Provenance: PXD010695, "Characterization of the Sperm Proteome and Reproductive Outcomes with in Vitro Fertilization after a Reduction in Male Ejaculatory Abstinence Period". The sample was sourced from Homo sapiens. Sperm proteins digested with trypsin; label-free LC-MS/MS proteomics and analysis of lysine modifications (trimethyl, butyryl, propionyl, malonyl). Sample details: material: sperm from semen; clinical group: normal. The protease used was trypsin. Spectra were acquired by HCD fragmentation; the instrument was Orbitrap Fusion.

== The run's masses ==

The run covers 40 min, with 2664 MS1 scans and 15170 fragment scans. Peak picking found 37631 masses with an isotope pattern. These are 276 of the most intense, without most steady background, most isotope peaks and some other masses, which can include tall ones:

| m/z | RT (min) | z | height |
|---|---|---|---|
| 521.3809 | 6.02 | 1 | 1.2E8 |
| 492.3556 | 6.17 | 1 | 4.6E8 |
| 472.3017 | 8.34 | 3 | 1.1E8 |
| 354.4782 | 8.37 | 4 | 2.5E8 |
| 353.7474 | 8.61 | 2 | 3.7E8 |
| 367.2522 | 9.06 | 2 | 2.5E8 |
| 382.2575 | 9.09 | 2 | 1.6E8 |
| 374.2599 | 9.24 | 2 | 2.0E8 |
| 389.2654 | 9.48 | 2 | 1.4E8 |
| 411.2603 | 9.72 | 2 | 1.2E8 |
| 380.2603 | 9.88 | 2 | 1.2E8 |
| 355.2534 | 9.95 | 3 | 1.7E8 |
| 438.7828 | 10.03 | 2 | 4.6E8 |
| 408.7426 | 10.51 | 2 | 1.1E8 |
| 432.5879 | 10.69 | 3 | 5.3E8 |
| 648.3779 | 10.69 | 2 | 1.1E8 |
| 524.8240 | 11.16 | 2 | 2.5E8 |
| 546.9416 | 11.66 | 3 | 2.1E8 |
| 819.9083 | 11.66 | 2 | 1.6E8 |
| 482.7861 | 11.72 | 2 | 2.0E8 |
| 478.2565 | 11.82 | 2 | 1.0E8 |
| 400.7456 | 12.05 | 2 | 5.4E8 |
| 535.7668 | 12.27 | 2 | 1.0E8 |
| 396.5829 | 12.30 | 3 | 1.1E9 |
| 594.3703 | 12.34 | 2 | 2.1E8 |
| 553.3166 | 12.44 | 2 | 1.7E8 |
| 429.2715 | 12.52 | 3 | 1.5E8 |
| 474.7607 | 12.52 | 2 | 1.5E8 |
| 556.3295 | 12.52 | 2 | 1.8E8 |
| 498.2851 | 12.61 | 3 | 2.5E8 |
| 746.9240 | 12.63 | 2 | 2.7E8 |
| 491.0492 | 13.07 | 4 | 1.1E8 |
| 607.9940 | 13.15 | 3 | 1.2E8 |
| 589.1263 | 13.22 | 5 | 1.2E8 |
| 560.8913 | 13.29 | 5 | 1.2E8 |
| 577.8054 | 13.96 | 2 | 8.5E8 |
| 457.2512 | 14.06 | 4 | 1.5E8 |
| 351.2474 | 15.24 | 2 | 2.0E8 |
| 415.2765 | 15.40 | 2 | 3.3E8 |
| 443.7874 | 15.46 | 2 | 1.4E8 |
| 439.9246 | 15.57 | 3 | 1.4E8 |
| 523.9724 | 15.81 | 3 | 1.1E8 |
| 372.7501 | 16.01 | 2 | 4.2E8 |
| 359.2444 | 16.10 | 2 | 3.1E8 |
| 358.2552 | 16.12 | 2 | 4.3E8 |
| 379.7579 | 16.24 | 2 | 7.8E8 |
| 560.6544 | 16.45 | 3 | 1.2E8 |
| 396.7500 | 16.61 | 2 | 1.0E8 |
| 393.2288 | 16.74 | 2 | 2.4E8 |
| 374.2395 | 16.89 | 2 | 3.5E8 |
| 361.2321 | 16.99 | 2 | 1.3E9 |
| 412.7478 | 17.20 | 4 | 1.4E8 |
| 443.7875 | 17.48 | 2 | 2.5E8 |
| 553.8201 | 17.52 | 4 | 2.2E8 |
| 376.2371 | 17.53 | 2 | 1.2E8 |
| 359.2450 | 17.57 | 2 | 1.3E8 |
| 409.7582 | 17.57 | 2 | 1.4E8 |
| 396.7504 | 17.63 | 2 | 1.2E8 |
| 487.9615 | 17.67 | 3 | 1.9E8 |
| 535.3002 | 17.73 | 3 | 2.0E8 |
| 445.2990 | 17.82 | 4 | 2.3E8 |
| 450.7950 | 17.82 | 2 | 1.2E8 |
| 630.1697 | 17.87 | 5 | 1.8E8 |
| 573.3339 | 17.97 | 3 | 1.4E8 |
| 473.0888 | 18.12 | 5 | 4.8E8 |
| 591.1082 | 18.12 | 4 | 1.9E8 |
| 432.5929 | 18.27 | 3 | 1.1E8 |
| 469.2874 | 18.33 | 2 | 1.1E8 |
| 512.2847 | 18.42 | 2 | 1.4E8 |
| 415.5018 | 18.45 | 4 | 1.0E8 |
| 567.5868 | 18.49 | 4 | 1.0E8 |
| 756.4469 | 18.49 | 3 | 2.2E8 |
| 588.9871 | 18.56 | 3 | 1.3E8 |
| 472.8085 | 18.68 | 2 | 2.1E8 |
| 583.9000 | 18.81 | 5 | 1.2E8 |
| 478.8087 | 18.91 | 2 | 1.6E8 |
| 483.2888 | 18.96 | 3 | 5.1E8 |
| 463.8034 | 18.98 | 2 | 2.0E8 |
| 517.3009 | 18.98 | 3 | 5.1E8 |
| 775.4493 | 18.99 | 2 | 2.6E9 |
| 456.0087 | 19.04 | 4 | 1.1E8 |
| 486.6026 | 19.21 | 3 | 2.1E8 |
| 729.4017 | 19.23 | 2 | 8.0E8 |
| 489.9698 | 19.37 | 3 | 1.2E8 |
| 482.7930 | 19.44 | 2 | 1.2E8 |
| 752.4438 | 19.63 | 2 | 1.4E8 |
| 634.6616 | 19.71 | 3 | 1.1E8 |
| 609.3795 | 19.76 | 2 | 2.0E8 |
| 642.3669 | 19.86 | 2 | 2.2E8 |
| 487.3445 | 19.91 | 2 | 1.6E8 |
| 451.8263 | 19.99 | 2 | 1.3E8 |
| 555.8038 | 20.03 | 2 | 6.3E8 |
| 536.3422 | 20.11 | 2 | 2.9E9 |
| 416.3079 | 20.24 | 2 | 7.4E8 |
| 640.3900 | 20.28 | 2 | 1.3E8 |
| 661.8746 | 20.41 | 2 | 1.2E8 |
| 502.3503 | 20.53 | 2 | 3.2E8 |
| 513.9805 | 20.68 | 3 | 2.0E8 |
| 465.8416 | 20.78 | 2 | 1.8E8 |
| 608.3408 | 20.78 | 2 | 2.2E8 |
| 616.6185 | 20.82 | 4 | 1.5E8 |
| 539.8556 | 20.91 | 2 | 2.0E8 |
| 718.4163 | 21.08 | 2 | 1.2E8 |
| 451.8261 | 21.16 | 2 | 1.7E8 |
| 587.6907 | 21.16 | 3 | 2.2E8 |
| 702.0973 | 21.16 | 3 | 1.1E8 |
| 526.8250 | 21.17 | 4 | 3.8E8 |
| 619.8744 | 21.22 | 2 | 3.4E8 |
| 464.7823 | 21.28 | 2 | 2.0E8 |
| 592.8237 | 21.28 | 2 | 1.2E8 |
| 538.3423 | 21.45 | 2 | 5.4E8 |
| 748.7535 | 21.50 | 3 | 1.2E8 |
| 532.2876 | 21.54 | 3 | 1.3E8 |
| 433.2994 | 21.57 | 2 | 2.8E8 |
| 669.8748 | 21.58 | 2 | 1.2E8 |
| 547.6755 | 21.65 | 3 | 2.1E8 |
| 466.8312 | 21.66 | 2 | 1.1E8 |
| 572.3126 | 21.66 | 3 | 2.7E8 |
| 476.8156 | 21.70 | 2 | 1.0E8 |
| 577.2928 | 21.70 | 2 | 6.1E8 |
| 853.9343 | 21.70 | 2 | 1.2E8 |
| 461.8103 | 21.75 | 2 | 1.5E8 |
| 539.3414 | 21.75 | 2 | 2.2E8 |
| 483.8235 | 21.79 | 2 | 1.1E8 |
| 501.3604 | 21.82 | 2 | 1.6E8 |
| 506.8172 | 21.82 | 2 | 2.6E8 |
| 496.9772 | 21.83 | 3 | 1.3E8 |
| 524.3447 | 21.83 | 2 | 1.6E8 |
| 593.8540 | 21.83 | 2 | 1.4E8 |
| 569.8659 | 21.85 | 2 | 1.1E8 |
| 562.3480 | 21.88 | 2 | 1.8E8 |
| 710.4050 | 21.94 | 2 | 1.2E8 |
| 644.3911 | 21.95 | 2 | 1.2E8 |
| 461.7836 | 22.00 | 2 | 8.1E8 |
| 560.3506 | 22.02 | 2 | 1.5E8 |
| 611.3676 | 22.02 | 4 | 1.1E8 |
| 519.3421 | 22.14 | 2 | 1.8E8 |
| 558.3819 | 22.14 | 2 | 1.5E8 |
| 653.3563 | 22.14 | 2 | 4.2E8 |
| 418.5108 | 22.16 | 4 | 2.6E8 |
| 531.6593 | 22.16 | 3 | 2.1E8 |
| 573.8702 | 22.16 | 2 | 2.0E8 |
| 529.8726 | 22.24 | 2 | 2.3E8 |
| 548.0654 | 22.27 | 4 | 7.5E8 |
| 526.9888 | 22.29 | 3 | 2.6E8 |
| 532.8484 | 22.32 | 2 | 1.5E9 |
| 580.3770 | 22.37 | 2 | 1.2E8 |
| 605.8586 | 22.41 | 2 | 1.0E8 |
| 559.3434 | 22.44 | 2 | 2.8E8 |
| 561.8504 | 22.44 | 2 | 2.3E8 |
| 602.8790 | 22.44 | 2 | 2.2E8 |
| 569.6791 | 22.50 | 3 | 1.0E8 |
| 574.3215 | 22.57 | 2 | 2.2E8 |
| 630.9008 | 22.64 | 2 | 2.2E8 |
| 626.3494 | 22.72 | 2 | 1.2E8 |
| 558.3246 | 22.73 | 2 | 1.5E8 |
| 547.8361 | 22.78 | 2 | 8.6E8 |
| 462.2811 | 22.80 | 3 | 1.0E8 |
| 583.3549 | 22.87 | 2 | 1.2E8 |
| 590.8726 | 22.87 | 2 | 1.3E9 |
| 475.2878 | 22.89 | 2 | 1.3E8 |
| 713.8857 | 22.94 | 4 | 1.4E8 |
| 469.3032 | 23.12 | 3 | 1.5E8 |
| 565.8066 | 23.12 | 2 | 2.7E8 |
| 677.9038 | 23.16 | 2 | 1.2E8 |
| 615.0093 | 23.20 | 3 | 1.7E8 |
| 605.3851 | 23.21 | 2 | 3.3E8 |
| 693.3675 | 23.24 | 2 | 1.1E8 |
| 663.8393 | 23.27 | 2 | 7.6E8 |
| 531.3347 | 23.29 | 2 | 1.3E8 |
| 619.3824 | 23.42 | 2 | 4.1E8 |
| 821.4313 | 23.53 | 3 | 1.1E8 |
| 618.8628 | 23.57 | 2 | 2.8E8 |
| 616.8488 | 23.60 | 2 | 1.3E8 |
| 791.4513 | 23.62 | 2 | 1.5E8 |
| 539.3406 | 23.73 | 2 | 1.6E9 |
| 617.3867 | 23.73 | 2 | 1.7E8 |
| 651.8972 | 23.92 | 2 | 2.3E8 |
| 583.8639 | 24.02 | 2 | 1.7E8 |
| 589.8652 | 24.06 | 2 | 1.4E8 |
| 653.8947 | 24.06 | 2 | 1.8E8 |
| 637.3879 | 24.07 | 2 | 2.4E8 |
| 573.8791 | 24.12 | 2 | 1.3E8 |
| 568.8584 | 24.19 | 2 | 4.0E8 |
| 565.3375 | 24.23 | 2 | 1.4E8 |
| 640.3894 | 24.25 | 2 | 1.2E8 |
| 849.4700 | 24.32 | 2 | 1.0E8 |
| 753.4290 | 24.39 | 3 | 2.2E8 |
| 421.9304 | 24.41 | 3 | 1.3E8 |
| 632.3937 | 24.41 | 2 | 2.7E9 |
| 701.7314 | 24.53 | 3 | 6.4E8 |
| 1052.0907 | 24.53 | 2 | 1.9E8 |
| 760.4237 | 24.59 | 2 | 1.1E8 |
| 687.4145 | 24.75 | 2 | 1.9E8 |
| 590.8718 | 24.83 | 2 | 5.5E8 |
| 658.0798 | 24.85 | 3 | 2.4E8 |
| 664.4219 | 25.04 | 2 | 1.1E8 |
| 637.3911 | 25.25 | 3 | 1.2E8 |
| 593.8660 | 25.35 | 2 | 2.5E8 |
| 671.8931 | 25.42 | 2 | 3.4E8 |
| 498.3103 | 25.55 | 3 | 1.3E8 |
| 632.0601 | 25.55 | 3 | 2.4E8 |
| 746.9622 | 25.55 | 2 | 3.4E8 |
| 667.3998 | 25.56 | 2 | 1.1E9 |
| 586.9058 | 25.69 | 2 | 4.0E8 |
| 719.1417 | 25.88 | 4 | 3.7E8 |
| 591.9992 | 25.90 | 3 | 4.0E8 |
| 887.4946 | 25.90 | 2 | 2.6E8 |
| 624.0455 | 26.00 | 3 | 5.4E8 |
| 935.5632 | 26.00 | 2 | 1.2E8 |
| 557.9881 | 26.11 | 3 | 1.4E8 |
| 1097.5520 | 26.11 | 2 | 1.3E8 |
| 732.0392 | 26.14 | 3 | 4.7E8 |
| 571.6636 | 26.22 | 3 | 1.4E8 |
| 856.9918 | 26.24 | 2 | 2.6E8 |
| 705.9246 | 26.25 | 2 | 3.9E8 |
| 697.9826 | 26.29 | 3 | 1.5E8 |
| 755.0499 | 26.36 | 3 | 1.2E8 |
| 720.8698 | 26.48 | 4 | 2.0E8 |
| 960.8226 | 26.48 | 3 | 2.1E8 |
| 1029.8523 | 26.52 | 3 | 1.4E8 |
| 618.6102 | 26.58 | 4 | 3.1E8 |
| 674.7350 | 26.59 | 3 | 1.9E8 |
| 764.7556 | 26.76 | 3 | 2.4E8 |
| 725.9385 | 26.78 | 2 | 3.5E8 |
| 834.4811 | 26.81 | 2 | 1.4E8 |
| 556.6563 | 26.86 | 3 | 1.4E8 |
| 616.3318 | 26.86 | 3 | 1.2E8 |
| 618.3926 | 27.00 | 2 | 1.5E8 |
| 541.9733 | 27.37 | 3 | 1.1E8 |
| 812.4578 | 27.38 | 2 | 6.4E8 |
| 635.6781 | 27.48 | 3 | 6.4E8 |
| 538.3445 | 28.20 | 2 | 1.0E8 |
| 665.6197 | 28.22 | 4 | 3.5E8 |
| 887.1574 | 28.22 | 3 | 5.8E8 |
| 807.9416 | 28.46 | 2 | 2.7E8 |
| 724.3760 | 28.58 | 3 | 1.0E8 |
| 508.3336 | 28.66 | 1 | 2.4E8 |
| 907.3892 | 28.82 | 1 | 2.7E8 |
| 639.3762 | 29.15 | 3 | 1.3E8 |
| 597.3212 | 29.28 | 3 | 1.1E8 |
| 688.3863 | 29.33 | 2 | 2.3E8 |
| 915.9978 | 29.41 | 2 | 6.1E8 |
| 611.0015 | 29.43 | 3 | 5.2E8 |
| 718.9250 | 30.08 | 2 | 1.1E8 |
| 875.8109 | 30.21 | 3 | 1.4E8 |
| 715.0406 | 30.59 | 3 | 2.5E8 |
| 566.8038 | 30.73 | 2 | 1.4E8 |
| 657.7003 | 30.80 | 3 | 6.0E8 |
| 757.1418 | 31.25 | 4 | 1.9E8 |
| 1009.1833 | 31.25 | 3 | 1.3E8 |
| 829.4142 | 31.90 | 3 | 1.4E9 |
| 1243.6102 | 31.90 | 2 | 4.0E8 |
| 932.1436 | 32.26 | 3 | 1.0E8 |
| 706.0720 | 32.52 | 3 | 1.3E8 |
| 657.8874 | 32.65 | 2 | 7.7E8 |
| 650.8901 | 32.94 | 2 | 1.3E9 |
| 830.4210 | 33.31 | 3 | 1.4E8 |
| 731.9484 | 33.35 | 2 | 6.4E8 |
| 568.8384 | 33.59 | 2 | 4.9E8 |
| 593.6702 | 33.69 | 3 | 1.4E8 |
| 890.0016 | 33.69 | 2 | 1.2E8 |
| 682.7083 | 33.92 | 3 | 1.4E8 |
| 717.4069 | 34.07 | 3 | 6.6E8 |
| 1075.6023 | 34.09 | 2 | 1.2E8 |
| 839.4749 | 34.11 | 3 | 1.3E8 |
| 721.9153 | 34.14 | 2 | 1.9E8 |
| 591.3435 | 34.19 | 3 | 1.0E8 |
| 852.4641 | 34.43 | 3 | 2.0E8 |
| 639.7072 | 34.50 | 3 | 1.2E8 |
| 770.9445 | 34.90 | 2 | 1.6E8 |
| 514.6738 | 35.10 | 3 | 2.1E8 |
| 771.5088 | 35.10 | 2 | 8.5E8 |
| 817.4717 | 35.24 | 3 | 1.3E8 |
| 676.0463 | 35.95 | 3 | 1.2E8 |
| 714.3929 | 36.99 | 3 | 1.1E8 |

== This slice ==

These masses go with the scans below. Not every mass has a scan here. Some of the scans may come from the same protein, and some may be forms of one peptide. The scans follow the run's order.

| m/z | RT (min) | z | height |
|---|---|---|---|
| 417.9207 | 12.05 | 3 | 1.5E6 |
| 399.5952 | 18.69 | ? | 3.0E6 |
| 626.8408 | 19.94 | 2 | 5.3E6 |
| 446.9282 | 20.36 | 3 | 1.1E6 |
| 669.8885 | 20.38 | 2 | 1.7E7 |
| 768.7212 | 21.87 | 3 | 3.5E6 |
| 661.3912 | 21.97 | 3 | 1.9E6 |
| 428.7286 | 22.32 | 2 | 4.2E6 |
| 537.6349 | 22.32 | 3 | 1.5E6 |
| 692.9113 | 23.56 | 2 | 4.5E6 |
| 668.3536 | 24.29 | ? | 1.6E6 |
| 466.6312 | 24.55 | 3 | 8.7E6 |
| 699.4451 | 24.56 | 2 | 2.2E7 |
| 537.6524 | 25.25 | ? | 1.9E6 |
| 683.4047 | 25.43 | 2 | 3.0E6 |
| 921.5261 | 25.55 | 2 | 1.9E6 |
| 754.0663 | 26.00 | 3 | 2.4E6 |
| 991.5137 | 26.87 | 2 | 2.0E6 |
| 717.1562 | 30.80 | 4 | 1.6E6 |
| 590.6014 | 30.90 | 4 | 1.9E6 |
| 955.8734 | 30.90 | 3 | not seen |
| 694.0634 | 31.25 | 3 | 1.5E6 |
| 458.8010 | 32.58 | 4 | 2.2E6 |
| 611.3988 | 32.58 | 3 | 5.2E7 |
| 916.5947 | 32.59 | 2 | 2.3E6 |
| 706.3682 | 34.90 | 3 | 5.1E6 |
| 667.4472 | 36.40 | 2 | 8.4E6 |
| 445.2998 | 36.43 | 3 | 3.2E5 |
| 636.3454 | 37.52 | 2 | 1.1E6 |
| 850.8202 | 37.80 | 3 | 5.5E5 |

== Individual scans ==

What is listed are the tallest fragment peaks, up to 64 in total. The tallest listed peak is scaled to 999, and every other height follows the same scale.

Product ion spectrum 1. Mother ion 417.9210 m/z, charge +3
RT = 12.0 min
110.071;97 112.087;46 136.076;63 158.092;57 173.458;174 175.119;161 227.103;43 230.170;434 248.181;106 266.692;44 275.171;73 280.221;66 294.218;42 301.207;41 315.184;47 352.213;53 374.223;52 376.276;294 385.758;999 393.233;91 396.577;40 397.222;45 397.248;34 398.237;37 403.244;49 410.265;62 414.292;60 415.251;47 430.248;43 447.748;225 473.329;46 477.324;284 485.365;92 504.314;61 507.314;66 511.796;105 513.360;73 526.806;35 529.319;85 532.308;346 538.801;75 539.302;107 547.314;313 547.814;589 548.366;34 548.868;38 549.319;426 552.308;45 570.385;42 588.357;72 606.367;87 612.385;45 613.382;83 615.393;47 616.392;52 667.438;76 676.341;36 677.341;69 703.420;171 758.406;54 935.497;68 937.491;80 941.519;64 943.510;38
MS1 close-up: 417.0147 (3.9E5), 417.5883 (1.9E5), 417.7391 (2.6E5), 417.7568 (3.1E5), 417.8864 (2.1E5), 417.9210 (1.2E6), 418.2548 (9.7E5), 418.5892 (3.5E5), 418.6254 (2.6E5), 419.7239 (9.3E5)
Leading candidate: (+229.16)-YGVNGVGK(+229.16), favoured, 80%
Peak annotations:
mz,ion
136.076,imm. Y
230.170,cleaved tag
266.692,y3++
352.213,y5++
376.276,y1
393.233,b1
549.319,b3
703.420,y5

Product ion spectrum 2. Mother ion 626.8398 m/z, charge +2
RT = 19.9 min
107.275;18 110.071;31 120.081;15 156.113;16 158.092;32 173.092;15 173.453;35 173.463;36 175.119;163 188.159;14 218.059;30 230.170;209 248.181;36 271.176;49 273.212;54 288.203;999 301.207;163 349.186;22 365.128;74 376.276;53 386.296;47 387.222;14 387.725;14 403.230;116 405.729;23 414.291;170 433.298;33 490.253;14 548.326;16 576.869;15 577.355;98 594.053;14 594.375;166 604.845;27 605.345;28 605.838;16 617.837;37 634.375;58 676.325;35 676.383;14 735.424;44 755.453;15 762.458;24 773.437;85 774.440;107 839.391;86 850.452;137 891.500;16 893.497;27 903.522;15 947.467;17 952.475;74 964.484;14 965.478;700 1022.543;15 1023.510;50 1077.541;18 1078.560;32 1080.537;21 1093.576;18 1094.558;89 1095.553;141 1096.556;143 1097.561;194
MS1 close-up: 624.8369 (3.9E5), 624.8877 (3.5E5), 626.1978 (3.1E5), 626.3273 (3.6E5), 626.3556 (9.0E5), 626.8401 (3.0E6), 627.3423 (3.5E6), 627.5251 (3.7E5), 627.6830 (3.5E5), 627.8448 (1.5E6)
Leading candidate: (+229.16)-AIYGTDDLR, secure, 99%
Peak annotations:
mz,ion
158.092,y1-NH3
175.119,y1
230.170,cleaved tag
271.176,y2-NH3
273.212,a1
288.203,y2
301.207,b1
386.296,a2
403.230,y3
414.291,b2
577.355,b3
617.837,parent-H2O++
634.375,b4
676.325,y6
735.424,b5
839.391,y7
850.452,b6
947.467,b7-H2O
952.475,y8
965.478,b7
1078.560,b8

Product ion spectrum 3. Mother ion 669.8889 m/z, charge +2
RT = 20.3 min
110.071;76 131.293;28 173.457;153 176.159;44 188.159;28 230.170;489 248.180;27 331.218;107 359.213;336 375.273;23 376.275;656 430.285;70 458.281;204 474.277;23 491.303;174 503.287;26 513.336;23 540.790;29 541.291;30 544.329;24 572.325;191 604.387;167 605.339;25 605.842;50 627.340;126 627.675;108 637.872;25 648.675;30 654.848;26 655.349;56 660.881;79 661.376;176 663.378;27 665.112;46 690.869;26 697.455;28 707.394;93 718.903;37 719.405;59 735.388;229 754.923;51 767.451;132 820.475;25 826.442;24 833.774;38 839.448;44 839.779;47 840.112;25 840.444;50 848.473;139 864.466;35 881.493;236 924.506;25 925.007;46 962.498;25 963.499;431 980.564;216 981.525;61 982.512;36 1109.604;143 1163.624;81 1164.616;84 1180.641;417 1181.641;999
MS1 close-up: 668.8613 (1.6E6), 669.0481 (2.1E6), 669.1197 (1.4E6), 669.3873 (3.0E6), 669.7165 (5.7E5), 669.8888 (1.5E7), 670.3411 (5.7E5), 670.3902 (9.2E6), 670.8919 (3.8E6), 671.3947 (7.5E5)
Leading candidate: (+229.16)-EVNYIDK(+229.16), secure, 99%
Peak annotations:
mz,ion
230.170,cleaved tag
331.218,a1
359.213,b1
376.275,y1
430.285,a2
458.281,b2
474.277,y2-NH3
491.303,y2
544.329,a3
572.325,b3
604.387,y3
660.881,parent-H2O++
661.376,parent-NH3++
707.394,a4
735.388,b4
767.451,y4
820.475,a5
848.473,b5
864.466,y5-NH3
881.493,y5
963.499,b6
980.564,y6

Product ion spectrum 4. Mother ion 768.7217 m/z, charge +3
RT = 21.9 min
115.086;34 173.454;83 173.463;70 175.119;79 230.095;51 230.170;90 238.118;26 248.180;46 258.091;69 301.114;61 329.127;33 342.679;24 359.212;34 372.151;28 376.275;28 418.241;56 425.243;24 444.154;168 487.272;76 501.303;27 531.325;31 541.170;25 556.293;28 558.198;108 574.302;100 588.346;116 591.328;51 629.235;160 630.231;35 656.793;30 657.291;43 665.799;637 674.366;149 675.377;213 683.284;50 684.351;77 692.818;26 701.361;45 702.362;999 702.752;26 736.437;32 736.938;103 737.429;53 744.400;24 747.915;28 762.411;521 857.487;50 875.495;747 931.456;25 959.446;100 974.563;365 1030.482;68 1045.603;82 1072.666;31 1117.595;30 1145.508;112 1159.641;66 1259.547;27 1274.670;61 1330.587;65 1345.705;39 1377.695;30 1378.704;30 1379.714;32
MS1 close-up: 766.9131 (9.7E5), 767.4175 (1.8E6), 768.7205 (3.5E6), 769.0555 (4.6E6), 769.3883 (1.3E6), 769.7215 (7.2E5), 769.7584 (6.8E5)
Leading candidate: (+229.16)-EQSQPC(+57.02)ADNAVLSSGLTAAR, secure, 99%
Peak annotations:
mz,ion
175.119,y1
230.095,int PC(+57.02)-CO
230.170,cleaved tag
258.091,int PC(+57.02)
301.114,int ADN
329.127,int PC(+57.02)A
359.212,b1
372.151,int ADNA
418.241,y4
444.154,int PC(+57.02)AD
487.272,b2
531.325,y5
556.293,b3-H2O
558.198,int PC(+57.02)ADN
574.302,b3
588.346,y6
629.235,int PC(+57.02)ADNA
674.366,a4
675.377,y7
684.351,b4-H2O
702.362,b4
744.400,y8-H2O
762.411,y8
857.487,y9-H2O
875.495,y9
931.456,a6
959.446,b6
974.563,y10
1030.482,b7
1045.603,y11
1145.508,b8
1159.641,y12
1259.547,b9
1274.670,y13
1330.587,b10
1345.705,y14

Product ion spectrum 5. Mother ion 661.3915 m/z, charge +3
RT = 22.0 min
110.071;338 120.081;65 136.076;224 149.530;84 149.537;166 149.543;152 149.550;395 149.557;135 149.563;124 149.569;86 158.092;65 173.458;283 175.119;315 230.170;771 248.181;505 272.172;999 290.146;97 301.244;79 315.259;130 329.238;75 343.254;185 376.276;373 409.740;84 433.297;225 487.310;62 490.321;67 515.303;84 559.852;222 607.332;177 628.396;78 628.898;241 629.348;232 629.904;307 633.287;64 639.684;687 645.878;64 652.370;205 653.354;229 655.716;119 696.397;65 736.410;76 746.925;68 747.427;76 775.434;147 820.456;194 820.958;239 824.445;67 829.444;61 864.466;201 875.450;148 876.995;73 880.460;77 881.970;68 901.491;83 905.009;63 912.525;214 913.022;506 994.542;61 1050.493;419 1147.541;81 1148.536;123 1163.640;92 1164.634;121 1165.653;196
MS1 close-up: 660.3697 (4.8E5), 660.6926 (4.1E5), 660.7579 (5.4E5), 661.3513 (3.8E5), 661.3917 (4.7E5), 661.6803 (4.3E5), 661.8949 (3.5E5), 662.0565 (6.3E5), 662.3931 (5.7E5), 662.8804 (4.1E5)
Leading candidate: (+229.16)-IFTTGDVNK(+229.16)DGK(+229.16), secure, 99%
Peak annotations:
mz,ion
120.081,imm. F
230.170,cleaved tag
315.259,a1
343.254,b1
376.276,y1
433.297,y2
490.321,b2
559.852,y6++
645.878,y8++
655.716,parent-NH3+++
696.397,y9++
746.925,y10++
747.427,y10++ M+1
775.434,b10++
820.456,y11++
820.958,y11++ M+1
864.466,b6

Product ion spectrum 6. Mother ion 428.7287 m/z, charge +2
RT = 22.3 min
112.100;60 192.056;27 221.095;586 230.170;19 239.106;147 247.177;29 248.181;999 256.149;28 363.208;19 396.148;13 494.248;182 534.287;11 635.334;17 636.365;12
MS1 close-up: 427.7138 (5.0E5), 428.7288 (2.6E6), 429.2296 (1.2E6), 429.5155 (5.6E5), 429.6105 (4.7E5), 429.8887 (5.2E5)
Leading candidate: unknown

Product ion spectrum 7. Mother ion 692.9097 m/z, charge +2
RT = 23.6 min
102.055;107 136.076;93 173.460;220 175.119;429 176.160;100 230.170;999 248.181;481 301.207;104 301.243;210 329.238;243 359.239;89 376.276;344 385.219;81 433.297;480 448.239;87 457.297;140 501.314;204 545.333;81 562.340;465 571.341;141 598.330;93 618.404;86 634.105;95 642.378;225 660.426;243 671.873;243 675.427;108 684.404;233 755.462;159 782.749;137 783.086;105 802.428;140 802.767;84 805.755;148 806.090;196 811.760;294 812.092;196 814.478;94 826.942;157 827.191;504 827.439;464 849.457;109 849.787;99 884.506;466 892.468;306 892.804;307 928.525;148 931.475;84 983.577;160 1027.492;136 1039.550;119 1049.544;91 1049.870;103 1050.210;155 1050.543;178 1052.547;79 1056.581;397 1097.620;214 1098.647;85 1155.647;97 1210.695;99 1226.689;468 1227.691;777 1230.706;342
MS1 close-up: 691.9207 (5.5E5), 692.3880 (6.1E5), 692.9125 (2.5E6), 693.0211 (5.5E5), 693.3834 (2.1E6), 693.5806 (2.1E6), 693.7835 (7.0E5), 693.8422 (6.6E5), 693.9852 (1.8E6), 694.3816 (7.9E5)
Leading candidate: (+229.16)-VQNALEVNLR, secure, 99%
Peak annotations:
mz,ion
102.055,imm. E
175.119,y1
230.170,cleaved tag
301.243,a1
329.238,b1
385.219,y3-NH3
457.297,b2
501.314,y4
571.341,b3
642.378,b4
684.404,parent-NH3++
755.462,b5
814.478,y7
884.506,b6
928.525,y8
983.577,b7
1039.550,y9-NH3
1056.581,y9
1097.620,b8
1210.695,b9

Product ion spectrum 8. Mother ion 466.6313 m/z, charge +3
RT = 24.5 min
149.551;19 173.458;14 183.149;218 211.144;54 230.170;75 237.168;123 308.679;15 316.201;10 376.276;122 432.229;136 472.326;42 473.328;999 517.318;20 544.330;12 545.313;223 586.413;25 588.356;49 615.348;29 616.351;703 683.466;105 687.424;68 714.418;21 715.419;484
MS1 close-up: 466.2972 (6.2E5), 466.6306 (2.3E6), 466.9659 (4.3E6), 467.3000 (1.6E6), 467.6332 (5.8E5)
Leading candidate: (+229.16)-SDIAVPIPK(+229.16), secure, 99%
Peak annotations:
mz,ion
183.149,int PI-CO
211.144,int PI
230.170,cleaved tag
237.168,y2++
376.276,y1
432.229,b2
473.328,y2
517.318,a3
545.313,b3
586.413,y3
588.356,a4
616.351,b4
683.466,y4
687.424,a5
715.419,b5

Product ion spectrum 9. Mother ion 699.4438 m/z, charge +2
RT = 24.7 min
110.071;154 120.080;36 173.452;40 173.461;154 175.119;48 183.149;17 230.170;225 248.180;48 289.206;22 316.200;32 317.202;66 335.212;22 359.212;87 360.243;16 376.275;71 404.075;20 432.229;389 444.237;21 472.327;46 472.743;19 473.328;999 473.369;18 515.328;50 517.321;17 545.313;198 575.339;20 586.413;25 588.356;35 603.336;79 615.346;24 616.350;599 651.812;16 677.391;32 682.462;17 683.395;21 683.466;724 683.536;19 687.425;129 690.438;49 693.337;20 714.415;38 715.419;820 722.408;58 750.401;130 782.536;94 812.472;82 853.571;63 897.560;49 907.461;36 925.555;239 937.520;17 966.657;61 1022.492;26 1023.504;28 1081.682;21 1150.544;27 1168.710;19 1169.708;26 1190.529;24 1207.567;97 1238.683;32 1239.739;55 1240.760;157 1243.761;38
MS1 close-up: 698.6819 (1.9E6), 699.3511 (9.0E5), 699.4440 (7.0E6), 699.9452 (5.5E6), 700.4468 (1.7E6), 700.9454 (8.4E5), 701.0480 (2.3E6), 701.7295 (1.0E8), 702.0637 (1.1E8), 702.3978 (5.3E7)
The same neutral mass as scan 8, in a different charge state and at about the same time. Recurring here: that scan's b2, b3, b4, b5, y1, y2, y3 and y4.
Leading candidate: (+229.16)-SDIAVPIPK(+229.16), secure, 99%
Peak annotations:
mz,ion
230.170,cleaved tag
289.206,a1
317.202,b1
376.275,y1
432.229,b2
473.328,y2
517.321,a3
545.313,b3
586.413,y3
588.356,a4
616.350,b4
683.466,y4
687.425,a5
690.438,parent-H2O++
715.419,b5
782.536,y5
812.472,b6
853.571,y6
897.560,a7
925.555,b7
966.657,y7
1081.682,y8

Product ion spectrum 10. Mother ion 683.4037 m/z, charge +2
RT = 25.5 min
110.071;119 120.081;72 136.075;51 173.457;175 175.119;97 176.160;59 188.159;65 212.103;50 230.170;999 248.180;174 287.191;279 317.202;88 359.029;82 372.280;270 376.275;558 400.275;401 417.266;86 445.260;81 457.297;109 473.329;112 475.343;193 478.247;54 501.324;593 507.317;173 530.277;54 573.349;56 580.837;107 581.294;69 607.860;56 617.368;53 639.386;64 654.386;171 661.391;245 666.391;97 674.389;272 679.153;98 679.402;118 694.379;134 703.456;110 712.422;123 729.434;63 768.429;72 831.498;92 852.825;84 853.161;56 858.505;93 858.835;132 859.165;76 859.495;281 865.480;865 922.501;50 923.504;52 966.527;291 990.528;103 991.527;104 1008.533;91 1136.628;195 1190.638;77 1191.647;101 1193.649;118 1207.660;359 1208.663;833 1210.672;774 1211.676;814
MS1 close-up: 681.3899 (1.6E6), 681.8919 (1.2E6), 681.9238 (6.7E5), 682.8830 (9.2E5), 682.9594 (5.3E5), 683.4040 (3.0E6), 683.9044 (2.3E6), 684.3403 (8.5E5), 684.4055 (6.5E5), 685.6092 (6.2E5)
Leading candidate: (+229.16)-GITPNFMK(+229.16), secure, 99%
Peak annotations:
mz,ion
120.081,imm. F
230.170,cleaved tag
287.191,b1
372.280,a2
376.275,y1
400.275,b2
473.329,a3
501.324,b3
507.317,y2
654.386,y3
712.422,b5
768.429,y4
831.498,a6
859.495,b6
865.480,y5
966.527,y6
990.528,b7
991.527,b7 M+1

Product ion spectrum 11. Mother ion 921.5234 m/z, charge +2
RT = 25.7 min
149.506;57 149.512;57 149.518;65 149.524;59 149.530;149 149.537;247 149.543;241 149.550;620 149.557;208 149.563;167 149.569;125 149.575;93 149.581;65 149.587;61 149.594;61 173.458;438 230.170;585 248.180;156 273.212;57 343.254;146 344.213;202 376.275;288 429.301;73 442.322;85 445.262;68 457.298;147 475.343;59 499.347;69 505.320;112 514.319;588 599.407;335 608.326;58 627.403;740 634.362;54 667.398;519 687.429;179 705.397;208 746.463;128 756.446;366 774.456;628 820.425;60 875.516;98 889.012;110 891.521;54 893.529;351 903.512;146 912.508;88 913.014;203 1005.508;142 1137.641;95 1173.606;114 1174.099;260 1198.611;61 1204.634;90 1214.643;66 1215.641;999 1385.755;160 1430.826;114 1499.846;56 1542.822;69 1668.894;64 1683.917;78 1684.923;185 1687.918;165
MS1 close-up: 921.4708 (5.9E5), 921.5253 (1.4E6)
Leading candidate: (+229.16)-NLGIPLGQDAEEK(+229.16), secure, 99%
Peak annotations:
mz,ion
230.170,cleaved tag
344.213,b1
376.275,y1
429.301,a2
457.298,b2
505.320,y2
514.319,b3
599.407,a4
608.326,y9++
627.403,b4
634.362,y3
705.397,y4
820.425,y5
912.508,parent-H2O++
913.014,parent-NH3++
1005.508,y7
1137.641,b9
1198.611,y9-NH3
1215.641,y9
1385.755,y11

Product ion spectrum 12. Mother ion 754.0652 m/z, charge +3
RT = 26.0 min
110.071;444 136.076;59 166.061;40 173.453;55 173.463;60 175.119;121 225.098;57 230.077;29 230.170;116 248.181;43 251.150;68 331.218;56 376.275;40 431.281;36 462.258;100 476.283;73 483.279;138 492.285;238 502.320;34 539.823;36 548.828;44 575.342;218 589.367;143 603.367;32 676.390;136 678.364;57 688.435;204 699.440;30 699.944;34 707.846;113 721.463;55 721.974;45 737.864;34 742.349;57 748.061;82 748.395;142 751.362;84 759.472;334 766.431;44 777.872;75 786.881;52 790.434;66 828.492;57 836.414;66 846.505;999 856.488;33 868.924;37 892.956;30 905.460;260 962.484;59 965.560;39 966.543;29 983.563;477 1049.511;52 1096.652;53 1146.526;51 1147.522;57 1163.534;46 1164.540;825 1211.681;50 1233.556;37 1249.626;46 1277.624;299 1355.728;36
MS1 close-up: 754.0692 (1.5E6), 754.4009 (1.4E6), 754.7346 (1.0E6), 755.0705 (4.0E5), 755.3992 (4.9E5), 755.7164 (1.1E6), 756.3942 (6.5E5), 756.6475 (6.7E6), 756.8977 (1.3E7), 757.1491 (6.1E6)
Leading candidate: (+229.16)-TMLTNDGSDIHSAVLSTIR, secure, 99%
Peak annotations:
mz,ion
110.071,imm. H
175.119,y1
225.098,int HS
230.077,int ND
230.170,cleaved tag
251.150,int IH
331.218,b1
462.258,b2
476.283,y4
483.279,y9-H2O++
492.285,y9++
539.823,y10-H2O++
548.828,y10++
575.342,b3
589.367,y5
676.390,b4
678.364,y13++
688.435,y6
707.846,b11++
742.349,b12-H2O++
748.061,parent-H2O+++
748.395,parent-NH3+++
751.362,b12++
759.472,y7
777.872,b13-H2O++
786.881,b13++
790.434,b5
828.492,y8-H2O
836.414,b14++
846.505,y8
892.956,b15++
905.460,b6
962.484,b7
965.560,y9-H2O
966.543,y9-NH3
983.563,y9
1049.511,b8
1096.652,y10
1146.526,b9-H2O
1147.522,b9-NH3
1164.540,b9
1211.681,y11
1249.626,a10
1277.624,b10
1355.728,y13

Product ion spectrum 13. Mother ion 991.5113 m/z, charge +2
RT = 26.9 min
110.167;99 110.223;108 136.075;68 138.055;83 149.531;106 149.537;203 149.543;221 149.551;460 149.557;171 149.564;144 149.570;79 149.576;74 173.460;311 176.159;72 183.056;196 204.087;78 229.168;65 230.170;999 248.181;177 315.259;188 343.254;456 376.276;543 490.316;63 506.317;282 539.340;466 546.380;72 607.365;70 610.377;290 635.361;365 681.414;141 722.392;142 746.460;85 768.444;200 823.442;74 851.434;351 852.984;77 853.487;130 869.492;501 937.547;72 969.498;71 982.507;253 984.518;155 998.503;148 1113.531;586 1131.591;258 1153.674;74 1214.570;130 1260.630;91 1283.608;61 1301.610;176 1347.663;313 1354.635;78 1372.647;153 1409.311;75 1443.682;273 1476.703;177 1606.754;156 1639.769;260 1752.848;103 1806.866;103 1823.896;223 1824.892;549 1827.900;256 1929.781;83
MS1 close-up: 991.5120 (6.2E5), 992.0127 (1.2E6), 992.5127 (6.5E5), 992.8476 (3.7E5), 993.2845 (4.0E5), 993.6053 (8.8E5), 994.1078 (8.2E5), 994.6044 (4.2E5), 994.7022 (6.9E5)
Leading candidate: (+229.16)-LYESEFDTSAAYK(+229.16), secure, 99%
Peak annotations:
mz,ion
136.075,imm. Y
230.170,cleaved tag
315.259,a1
343.254,b1
376.276,y1
506.317,b2
539.340,y2
607.365,a3
610.377,y3
635.361,b3
681.414,y4
722.392,b4
768.444,y5
823.442,a5
851.434,b5
869.492,y6
982.507,parent-H2O++
984.518,y7
998.503,b6
1113.531,b7
1131.591,y8
1214.570,b8
1260.630,y9
1283.608,b9-H2O
1301.610,b9
1347.663,y10
1354.635,b10-H2O
1372.647,b10
1443.682,b11
1476.703,y11
1606.754,b12
1639.769,y12

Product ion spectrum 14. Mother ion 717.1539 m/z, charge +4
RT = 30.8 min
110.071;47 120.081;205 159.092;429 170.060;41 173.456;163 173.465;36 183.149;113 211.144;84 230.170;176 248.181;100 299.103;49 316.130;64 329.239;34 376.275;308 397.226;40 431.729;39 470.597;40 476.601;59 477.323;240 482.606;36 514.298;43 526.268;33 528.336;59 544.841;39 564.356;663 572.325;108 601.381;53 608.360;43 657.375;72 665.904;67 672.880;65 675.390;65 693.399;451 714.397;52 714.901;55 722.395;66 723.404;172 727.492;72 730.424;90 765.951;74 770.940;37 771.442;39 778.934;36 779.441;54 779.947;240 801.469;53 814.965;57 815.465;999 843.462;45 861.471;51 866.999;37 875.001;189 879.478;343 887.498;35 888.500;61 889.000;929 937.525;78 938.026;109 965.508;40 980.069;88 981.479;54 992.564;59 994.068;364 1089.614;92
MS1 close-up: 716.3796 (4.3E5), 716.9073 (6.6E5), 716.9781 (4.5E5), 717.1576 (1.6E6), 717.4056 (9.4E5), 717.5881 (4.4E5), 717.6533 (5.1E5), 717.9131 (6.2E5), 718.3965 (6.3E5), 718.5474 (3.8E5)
Leading candidate: (+229.16)-VQDQTGK(+229.16)ETLAFPLWESTK(+229.16), secure, 99%
Peak annotations:
mz,ion
120.081,imm. F
159.092,imm. W
183.149,int PL-CO
211.144,int PL
230.170,cleaved tag
316.130,int WE
329.239,b1
376.275,y1
397.226,int PLW
431.729,y5-NH3++
477.323,y2
526.268,int PLWE
564.356,y3
572.325,b3
608.360,b7++
672.880,b8++
675.390,y4-H2O
693.399,y4
714.397,b9-H2O++
714.901,b9-H2O++ M+1
723.404,b9++
770.940,b10-H2O++
771.442,b10-H2O++ M+1
779.947,b10++
815.465,b11++
861.471,y5-H2O
879.478,y5
889.000,b12++
937.525,b13++
938.026,b13++ M+1
992.564,y6
994.068,b14++
1089.614,y7

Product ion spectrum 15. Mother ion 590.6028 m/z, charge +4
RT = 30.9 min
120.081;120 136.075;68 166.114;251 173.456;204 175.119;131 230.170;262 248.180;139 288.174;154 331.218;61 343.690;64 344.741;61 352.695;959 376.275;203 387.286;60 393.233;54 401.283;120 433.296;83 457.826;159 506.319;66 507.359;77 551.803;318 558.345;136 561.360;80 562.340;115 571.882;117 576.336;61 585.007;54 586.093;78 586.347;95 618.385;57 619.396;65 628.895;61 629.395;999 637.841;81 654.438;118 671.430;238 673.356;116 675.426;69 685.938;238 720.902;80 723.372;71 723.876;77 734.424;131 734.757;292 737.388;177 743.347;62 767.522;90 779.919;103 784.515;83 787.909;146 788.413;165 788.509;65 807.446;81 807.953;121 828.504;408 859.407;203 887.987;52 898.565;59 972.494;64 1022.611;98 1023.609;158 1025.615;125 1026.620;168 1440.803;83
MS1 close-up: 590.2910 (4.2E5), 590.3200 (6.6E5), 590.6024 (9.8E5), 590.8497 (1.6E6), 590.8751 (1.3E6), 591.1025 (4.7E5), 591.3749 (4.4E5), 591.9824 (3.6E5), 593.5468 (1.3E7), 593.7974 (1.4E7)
Leading candidate: (+229.16)-K(+229.16)TLLVEDILGDERFPR, secure, 99%
Peak annotations:
mz,ion
120.081,imm. F
175.119,y1
230.170,cleaved tag
288.174,y4++
343.690,y5-H2O++
344.741,b2++
352.695,y5++
401.283,b3++
457.826,b4++
507.359,b5++
551.803,y9++
571.882,b6++
586.093,parent-H2O++++
586.347,parent-NH3++++
629.395,b7++
685.938,b8++
723.372,y12++
723.876,y12++ M+1
779.919,y13++
828.504,b11++
859.407,y7-NH3
972.494,y8-NH3
Probable second peptide in the scan: (+229.16)-TPLLLMLGQEDRR/3 at m/z 591.01, with y2 331.218, b4 654.438, b5 767.522, b6 898.565, b11 1440.803

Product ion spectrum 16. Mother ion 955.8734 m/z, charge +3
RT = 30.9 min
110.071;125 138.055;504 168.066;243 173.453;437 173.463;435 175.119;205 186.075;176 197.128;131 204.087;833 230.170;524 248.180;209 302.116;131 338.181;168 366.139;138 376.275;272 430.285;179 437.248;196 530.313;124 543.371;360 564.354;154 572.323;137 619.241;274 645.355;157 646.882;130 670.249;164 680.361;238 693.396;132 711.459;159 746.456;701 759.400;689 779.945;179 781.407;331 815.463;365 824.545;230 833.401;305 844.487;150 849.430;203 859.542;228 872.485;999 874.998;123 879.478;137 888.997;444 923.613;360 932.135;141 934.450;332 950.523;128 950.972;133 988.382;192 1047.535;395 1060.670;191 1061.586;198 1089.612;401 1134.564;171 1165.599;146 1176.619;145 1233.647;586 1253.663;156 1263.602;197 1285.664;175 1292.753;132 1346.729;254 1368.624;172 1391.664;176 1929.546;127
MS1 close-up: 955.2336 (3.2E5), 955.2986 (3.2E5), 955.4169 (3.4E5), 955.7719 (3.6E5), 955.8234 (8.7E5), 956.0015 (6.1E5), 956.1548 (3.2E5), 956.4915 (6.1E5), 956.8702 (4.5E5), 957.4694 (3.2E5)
Same neutral mass as scan 14, at another charge and at about the same time. Recurring here: scan 14's b10++, b11++, b12++, y1, y3, y4, y5 and y7.
Leading candidate: (+229.16)-VQDQTGK(+229.16)ETLAFPLWESTK(+229.16), probable, 90%
Peak annotations:
mz,ion
230.170,cleaved tag
376.275,y1
564.354,y3
572.323,b3
645.355,y9-H2O++
693.396,y4
779.945,b10++
815.463,b11++
879.478,y5
888.997,b12++
1089.612,y7

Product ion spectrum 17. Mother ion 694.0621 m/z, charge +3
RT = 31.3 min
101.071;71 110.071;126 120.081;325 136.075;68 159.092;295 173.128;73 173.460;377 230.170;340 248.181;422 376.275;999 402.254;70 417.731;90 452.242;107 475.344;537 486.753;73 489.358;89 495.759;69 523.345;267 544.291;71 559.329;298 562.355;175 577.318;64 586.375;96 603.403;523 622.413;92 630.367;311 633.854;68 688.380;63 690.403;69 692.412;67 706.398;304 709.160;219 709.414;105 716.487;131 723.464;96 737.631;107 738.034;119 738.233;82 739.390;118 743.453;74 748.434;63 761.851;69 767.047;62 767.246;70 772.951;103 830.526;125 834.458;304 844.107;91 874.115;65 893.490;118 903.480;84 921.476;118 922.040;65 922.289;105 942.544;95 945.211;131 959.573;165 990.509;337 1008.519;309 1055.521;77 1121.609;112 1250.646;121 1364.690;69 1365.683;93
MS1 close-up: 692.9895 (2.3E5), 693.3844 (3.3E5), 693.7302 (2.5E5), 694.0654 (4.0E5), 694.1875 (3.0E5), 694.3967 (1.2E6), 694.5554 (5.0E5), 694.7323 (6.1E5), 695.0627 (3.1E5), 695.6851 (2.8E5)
Leading candidate: (+229.16)-ISEFQSSIENLQVK(+229.16), secure, 99%
Peak annotations:
mz,ion
101.071,imm. Q
120.081,imm. F
230.170,cleaved tag
376.275,y1
475.344,y2
559.329,b3
586.375,y3-NH3
603.403,y3
688.380,parent-NH3+++
706.398,b4
716.487,y4
830.526,y5
834.458,b5
903.480,b6-H2O
942.544,y6-NH3
959.573,y6
990.509,b7-H2O
1008.519,b7
1121.609,b8
1250.646,b9
1364.690,b10
1365.683,b10 M+1

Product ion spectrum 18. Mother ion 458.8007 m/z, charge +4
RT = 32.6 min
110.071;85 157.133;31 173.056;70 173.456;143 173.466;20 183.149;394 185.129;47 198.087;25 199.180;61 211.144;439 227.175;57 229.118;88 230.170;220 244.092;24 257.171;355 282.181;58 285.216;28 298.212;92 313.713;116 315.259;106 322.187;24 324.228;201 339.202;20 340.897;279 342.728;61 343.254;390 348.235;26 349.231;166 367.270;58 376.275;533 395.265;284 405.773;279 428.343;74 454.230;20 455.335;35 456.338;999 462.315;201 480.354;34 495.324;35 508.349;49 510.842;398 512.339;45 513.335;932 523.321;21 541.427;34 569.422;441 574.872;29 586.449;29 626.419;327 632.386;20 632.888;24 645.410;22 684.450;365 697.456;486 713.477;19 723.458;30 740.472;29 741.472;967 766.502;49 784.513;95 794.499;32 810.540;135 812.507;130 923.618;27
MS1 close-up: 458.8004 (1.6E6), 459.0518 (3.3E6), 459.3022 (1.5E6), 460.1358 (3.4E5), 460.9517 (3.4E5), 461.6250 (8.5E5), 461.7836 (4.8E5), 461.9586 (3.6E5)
Leading candidate: (+229.16)-LLLDGAPLIAIHK(+229.16), secure, 99%
Peak annotations:
mz,ion
110.071,imm. H
157.133,int IA-CO
173.056,int DG
183.149,int PL-CO
185.129,int IA
199.180,int LL-CO
211.144,int PL
227.175,int LL
229.118,int LD
230.170,cleaved tag
244.092,int DGA
257.171,y2++
282.181,int APL
298.212,int LIA
313.713,y3++
315.259,a1
322.187,int AIH
324.228,int PLI
339.202,int GAPL
340.897,y7+++
343.254,b1
349.231,y4++
376.275,y1
395.265,int APLI
405.773,y5++
428.343,a2
456.338,b2
462.315,y6++
495.324,y2-H2O
508.349,int PLIAI
510.842,y7++
513.335,y2
541.427,a3
569.422,b3
574.872,y9++
626.419,y3
632.386,y10++
632.888,y10++ M+1
645.410,int PLIAIH
684.450,b4
697.456,y4
713.477,a5
723.458,b5-H2O
741.472,b5
784.513,a6
794.499,b6-H2O
810.540,y5
812.507,b6
923.618,y6

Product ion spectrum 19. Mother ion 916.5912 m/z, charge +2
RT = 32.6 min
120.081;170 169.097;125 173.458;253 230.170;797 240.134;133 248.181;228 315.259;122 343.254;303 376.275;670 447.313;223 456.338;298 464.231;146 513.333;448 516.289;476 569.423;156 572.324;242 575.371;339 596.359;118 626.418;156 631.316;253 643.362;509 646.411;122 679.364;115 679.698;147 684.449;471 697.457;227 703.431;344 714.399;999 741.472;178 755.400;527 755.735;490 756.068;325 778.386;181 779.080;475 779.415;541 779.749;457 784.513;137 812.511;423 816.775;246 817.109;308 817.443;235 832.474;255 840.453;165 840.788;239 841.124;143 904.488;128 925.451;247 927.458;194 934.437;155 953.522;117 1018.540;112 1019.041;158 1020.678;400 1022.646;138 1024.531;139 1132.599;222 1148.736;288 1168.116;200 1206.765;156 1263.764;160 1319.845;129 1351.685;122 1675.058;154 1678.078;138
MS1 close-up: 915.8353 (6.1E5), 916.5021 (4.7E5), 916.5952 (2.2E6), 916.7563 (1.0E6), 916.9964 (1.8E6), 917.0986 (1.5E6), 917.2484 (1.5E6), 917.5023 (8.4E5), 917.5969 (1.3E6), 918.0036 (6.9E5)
Same neutral mass as scan 18, in a different charge state and at about the same time. Recurring here: scan 18's b3, b4, b5, b6, y1, y2, y3 and y4.
Leading candidate: (+229.16)-LLLDGAPLIAIHK(+229.16), secure, 99%
Peak annotations:
mz,ion
230.170,cleaved tag
315.259,a1
343.254,b1
376.275,y1
456.338,b2
513.333,y2
569.423,b3
626.418,y3
684.449,b4
697.457,y4
741.472,b5
784.513,a6
812.511,b6
1020.678,y7
1022.646,b8
1148.736,y9
1206.765,b10
1263.764,y10
1319.845,b11

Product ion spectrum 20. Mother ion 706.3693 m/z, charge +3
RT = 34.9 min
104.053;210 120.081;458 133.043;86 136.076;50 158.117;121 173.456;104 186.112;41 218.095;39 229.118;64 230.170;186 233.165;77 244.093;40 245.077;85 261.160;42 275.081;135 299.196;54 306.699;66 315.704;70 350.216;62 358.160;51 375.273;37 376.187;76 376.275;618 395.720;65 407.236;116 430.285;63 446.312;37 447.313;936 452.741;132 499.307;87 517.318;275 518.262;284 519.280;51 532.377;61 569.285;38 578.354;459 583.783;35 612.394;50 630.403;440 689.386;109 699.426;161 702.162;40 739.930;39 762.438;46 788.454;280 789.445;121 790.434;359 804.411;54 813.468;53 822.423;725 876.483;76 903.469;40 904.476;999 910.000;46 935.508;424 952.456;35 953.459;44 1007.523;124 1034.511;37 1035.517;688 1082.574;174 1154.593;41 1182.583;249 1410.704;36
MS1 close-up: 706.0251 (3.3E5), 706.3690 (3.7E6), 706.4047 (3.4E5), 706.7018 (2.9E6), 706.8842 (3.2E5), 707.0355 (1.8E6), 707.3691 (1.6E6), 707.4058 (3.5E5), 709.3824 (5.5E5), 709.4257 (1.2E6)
Leading candidate: (+229.16)-SLSLC(+57.02)NMFLDEMAK(+229.16), secure, 99%
Peak annotations:
mz,ion
104.053,imm. M
120.081,imm. F
133.043,imm. C(cam)
229.118,int LD
230.170,cleaved tag
233.165,int FL-CO
245.077,int DE
261.160,int FL
275.081,int C(+57.02)N
358.160,int LDE
376.187,int FLD
376.275,y1
430.285,b2
447.313,y2
499.307,b3-H2O
517.318,b3
578.354,y3
612.394,b4-H2O
630.403,b4
689.386,y4-H2O
762.438,a5
790.434,b5
804.411,y5-H2O
822.423,y5
876.483,a6
904.476,b6
935.508,y6
1007.523,a7
1035.517,b7
1082.574,y7
1154.593,a8
1182.583,b8
1410.704,b10

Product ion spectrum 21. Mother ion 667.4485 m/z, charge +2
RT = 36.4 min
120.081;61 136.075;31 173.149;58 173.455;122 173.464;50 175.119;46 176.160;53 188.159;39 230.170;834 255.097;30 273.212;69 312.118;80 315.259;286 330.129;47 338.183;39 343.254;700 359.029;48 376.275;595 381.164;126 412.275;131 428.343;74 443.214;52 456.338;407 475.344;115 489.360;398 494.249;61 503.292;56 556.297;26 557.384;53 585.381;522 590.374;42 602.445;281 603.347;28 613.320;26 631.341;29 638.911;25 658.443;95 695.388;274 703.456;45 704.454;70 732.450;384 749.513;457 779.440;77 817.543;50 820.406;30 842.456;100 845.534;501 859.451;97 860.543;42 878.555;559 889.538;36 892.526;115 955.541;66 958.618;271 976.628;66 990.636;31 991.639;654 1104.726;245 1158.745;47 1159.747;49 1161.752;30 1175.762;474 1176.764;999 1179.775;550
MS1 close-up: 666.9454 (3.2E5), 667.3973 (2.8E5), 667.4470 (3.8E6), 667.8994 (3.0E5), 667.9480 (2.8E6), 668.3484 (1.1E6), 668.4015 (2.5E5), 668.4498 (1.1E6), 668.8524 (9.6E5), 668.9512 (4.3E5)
Leading candidate: (+229.16)-LIEFLLK(+229.16), secure, 99%
Peak annotations:
mz,ion
120.081,imm. F
230.170,cleaved tag
315.259,a1
343.254,b1
376.275,y1
428.343,a2
456.338,b2
489.360,y2
557.384,a3
585.381,b3
602.445,y3
658.443,parent-H2O++
704.454,a4
732.450,b4
749.513,y4
817.543,a5
845.534,b5
860.543,y5-H2O
878.555,y5
958.618,b6
991.639,y6
Probable second peptide in the scan: (+229.16)-SQWLDVK(+229.16)/2 at m/z 667.40, with y2 475.344, y3 590.374, b3 631.341, y4 703.456, b5 859.451, y5 889.538

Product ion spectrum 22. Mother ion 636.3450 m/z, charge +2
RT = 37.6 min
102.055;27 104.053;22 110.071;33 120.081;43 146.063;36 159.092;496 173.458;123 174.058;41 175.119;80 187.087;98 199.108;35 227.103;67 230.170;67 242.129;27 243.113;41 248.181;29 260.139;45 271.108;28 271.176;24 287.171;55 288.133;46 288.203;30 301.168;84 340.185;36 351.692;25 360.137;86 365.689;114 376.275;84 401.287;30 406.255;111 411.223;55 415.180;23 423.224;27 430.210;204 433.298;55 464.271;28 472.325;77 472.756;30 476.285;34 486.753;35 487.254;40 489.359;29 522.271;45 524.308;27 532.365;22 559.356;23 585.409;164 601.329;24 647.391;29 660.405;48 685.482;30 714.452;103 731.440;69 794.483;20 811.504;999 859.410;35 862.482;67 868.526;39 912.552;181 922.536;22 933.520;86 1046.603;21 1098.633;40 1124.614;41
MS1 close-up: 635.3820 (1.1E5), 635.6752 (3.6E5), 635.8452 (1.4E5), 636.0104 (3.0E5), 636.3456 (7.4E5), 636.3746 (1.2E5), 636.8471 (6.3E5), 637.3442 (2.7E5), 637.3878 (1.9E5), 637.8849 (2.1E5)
Leading candidate: (+42.01)-MWTPELAILR, secure, 99%
Peak annotations:
mz,ion
102.055,imm. E
104.053,imm. M
146.063,a1
159.092,imm. W
174.058,b1
175.119,y1
199.108,int TP
227.103,int PE
260.139,int WT-CO
271.176,y2-NH3
288.133,int WT
288.203,y2
340.185,int PEL
360.137,b2
401.287,y3
406.255,y7++
411.223,int PELA
472.325,y4
524.308,int PELAI
585.409,y5
714.452,y6
794.483,y7-NH3
811.504,y7
912.552,y8
1098.633,y9

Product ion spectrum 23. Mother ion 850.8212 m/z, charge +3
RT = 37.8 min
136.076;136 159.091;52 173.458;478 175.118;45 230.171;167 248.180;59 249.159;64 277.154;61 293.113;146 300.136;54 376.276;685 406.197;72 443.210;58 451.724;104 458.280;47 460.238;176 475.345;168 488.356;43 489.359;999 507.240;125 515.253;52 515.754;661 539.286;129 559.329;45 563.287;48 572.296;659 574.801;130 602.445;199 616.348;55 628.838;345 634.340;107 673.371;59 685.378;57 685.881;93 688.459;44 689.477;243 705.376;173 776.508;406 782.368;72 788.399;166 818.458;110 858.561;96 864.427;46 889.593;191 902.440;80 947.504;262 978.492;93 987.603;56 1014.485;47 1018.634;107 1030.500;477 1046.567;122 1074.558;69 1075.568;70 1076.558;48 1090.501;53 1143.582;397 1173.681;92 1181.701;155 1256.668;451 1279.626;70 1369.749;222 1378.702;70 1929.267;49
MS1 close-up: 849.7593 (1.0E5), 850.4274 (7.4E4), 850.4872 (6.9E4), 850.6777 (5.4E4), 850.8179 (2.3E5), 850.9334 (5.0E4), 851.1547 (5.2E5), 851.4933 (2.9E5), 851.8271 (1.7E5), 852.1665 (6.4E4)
Leading candidate: (+229.16)-LDTGGDNQLLLYELSSIIK(+229.16), secure, 99%
Peak annotations:
mz,ion
136.076,imm. Y
230.171,cleaved tag
249.159,int LY-CO
277.154,int LY
293.113,int YE
376.276,y1
406.197,int LYE
458.280,b2
489.359,y2
559.329,b3
602.445,y3
616.348,b4
673.371,b5
689.477,y4
776.508,y5
788.399,b6
889.593,y6
902.440,b7
1018.634,y7
1030.500,b8
1143.582,b9
1181.701,y8
1256.668,b10
1369.749,b11
Probable second peptide in the scan: (+229.16)-YMNSGPVVAMVWEGLNVVK(+229.16)/3 at m/z 851.13, with y2 475.345, y4 688.459, b5 782.368, y6 858.561, b7 978.492, y7 987.603, y8 1173.681, b11 1378.702

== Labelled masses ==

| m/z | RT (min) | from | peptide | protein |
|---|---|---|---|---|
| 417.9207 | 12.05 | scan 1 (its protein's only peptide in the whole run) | (+229.16)-YGVNGVGK(+229.16) (uncertain) | SERPINE2, if the peptide is right (rests on one peptide) |
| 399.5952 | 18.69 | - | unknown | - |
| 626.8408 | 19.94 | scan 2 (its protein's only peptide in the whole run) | (+229.16)-AIYGTDDLR | NME5 (rests on one peptide) |
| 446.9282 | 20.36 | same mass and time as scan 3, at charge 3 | (+229.16)-EVNYIDK(+229.16) | CRYZ |
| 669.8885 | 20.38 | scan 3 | (+229.16)-EVNYIDK(+229.16) | CRYZ |
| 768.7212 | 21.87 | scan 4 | (+229.16)-EQSQPC(+57.02)ADNAVLSSGLTAAR | CSNK2A2 |
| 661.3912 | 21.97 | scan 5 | (+229.16)-IFTTGDVNK(+229.16)DGK(+229.16) | SLC25A24 |
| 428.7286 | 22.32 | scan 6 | unknown | - |
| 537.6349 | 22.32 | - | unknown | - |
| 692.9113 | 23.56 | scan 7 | (+229.16)-VQNALEVNLR | DMXL1 |
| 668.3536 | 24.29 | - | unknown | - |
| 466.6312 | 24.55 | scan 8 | (+229.16)-SDIAVPIPK(+229.16) | CRYZ |
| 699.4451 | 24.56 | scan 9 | (+229.16)-SDIAVPIPK(+229.16) | CRYZ |
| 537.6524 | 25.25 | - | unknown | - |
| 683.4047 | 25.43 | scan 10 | (+229.16)-GITPNFMK(+229.16) | SLC25A24 |
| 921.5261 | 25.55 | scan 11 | (+229.16)-NLGIPLGQDAEEK(+229.16) | SLC25A24 |
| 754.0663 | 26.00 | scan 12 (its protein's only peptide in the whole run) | (+229.16)-TMLTNDGSDIHSAVLSTIR | PHKA2 (rests on one peptide) |
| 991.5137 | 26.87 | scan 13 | (+229.16)-LYESEFDTSAAYK(+229.16) | DMXL1 |
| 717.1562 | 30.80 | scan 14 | (+229.16)-VQDQTGK(+229.16)ETLAFPLWESTK(+229.16) | DMXL1 |
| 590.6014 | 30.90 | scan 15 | (+229.16)-K(+229.16)TLLVEDILGDERFPR | PDE10A |
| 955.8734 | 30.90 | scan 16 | (+229.16)-VQDQTGK(+229.16)ETLAFPLWESTK(+229.16) | DMXL1 |
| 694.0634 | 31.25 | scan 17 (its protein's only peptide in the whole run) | (+229.16)-ISEFQSSIENLQVK(+229.16) | VAV2 (rests on one peptide) |
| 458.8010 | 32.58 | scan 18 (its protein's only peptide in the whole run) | (+229.16)-LLLDGAPLIAIHK(+229.16) | HDHD2 (rests on one peptide) |
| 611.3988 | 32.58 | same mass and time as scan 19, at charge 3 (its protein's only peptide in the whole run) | (+229.16)-LLLDGAPLIAIHK(+229.16) | HDHD2 (rests on one peptide) |
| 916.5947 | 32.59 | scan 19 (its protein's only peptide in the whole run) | (+229.16)-LLLDGAPLIAIHK(+229.16) | HDHD2 (rests on one peptide) |
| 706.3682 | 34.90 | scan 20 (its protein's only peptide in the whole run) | (+229.16)-SLSLC(+57.02)NMFLDEMAK(+229.16) | NCKAP1 (rests on one peptide) |
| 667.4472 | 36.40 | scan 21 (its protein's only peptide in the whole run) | (+229.16)-LIEFLLK(+229.16) | PPP6R3 (rests on one peptide) |
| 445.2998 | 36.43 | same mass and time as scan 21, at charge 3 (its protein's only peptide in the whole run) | (+229.16)-LIEFLLK(+229.16) | PPP6R3 (rests on one peptide) |
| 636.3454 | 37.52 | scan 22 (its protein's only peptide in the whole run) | (+42.01)-MWTPELAILR | TTC27 (rests on one peptide) |
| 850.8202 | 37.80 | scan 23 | (+229.16)-LDTGGDNQLLLYELSSIIK(+229.16) | PDE10A |

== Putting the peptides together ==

- Scans 3, 8 and 9: 2 peptides of Quinone oxidoreductase (CRYZ, Q08257). These scans cover residues 26-34 and 202-208 of its 329 residues.
- Scans 5, 10 and 11: 3 peptides of Mitochondrial adenyl nucleotide antiporter SLC25A24 (SLC25A24, Q6NUK1). These scans cover residues 50-74 and 446-453 of its 477 residues.
- Scans 7, 13, 14 and 16: 3 peptides of DmX-like protein 1 (DMXL1, Q9Y485). These scans cover residues 306-315, 1172-1190 and 1730-1742 of its 3027 residues.
- Scans 15 and 23: 2 peptides of cAMP and cAMP-inhibited cGMP 3',5'-cyclic phosphodiesterase 10A (PDE10A, Q9Y233). These scans cover residues 362-380 and 436-451 of its 1055 residues.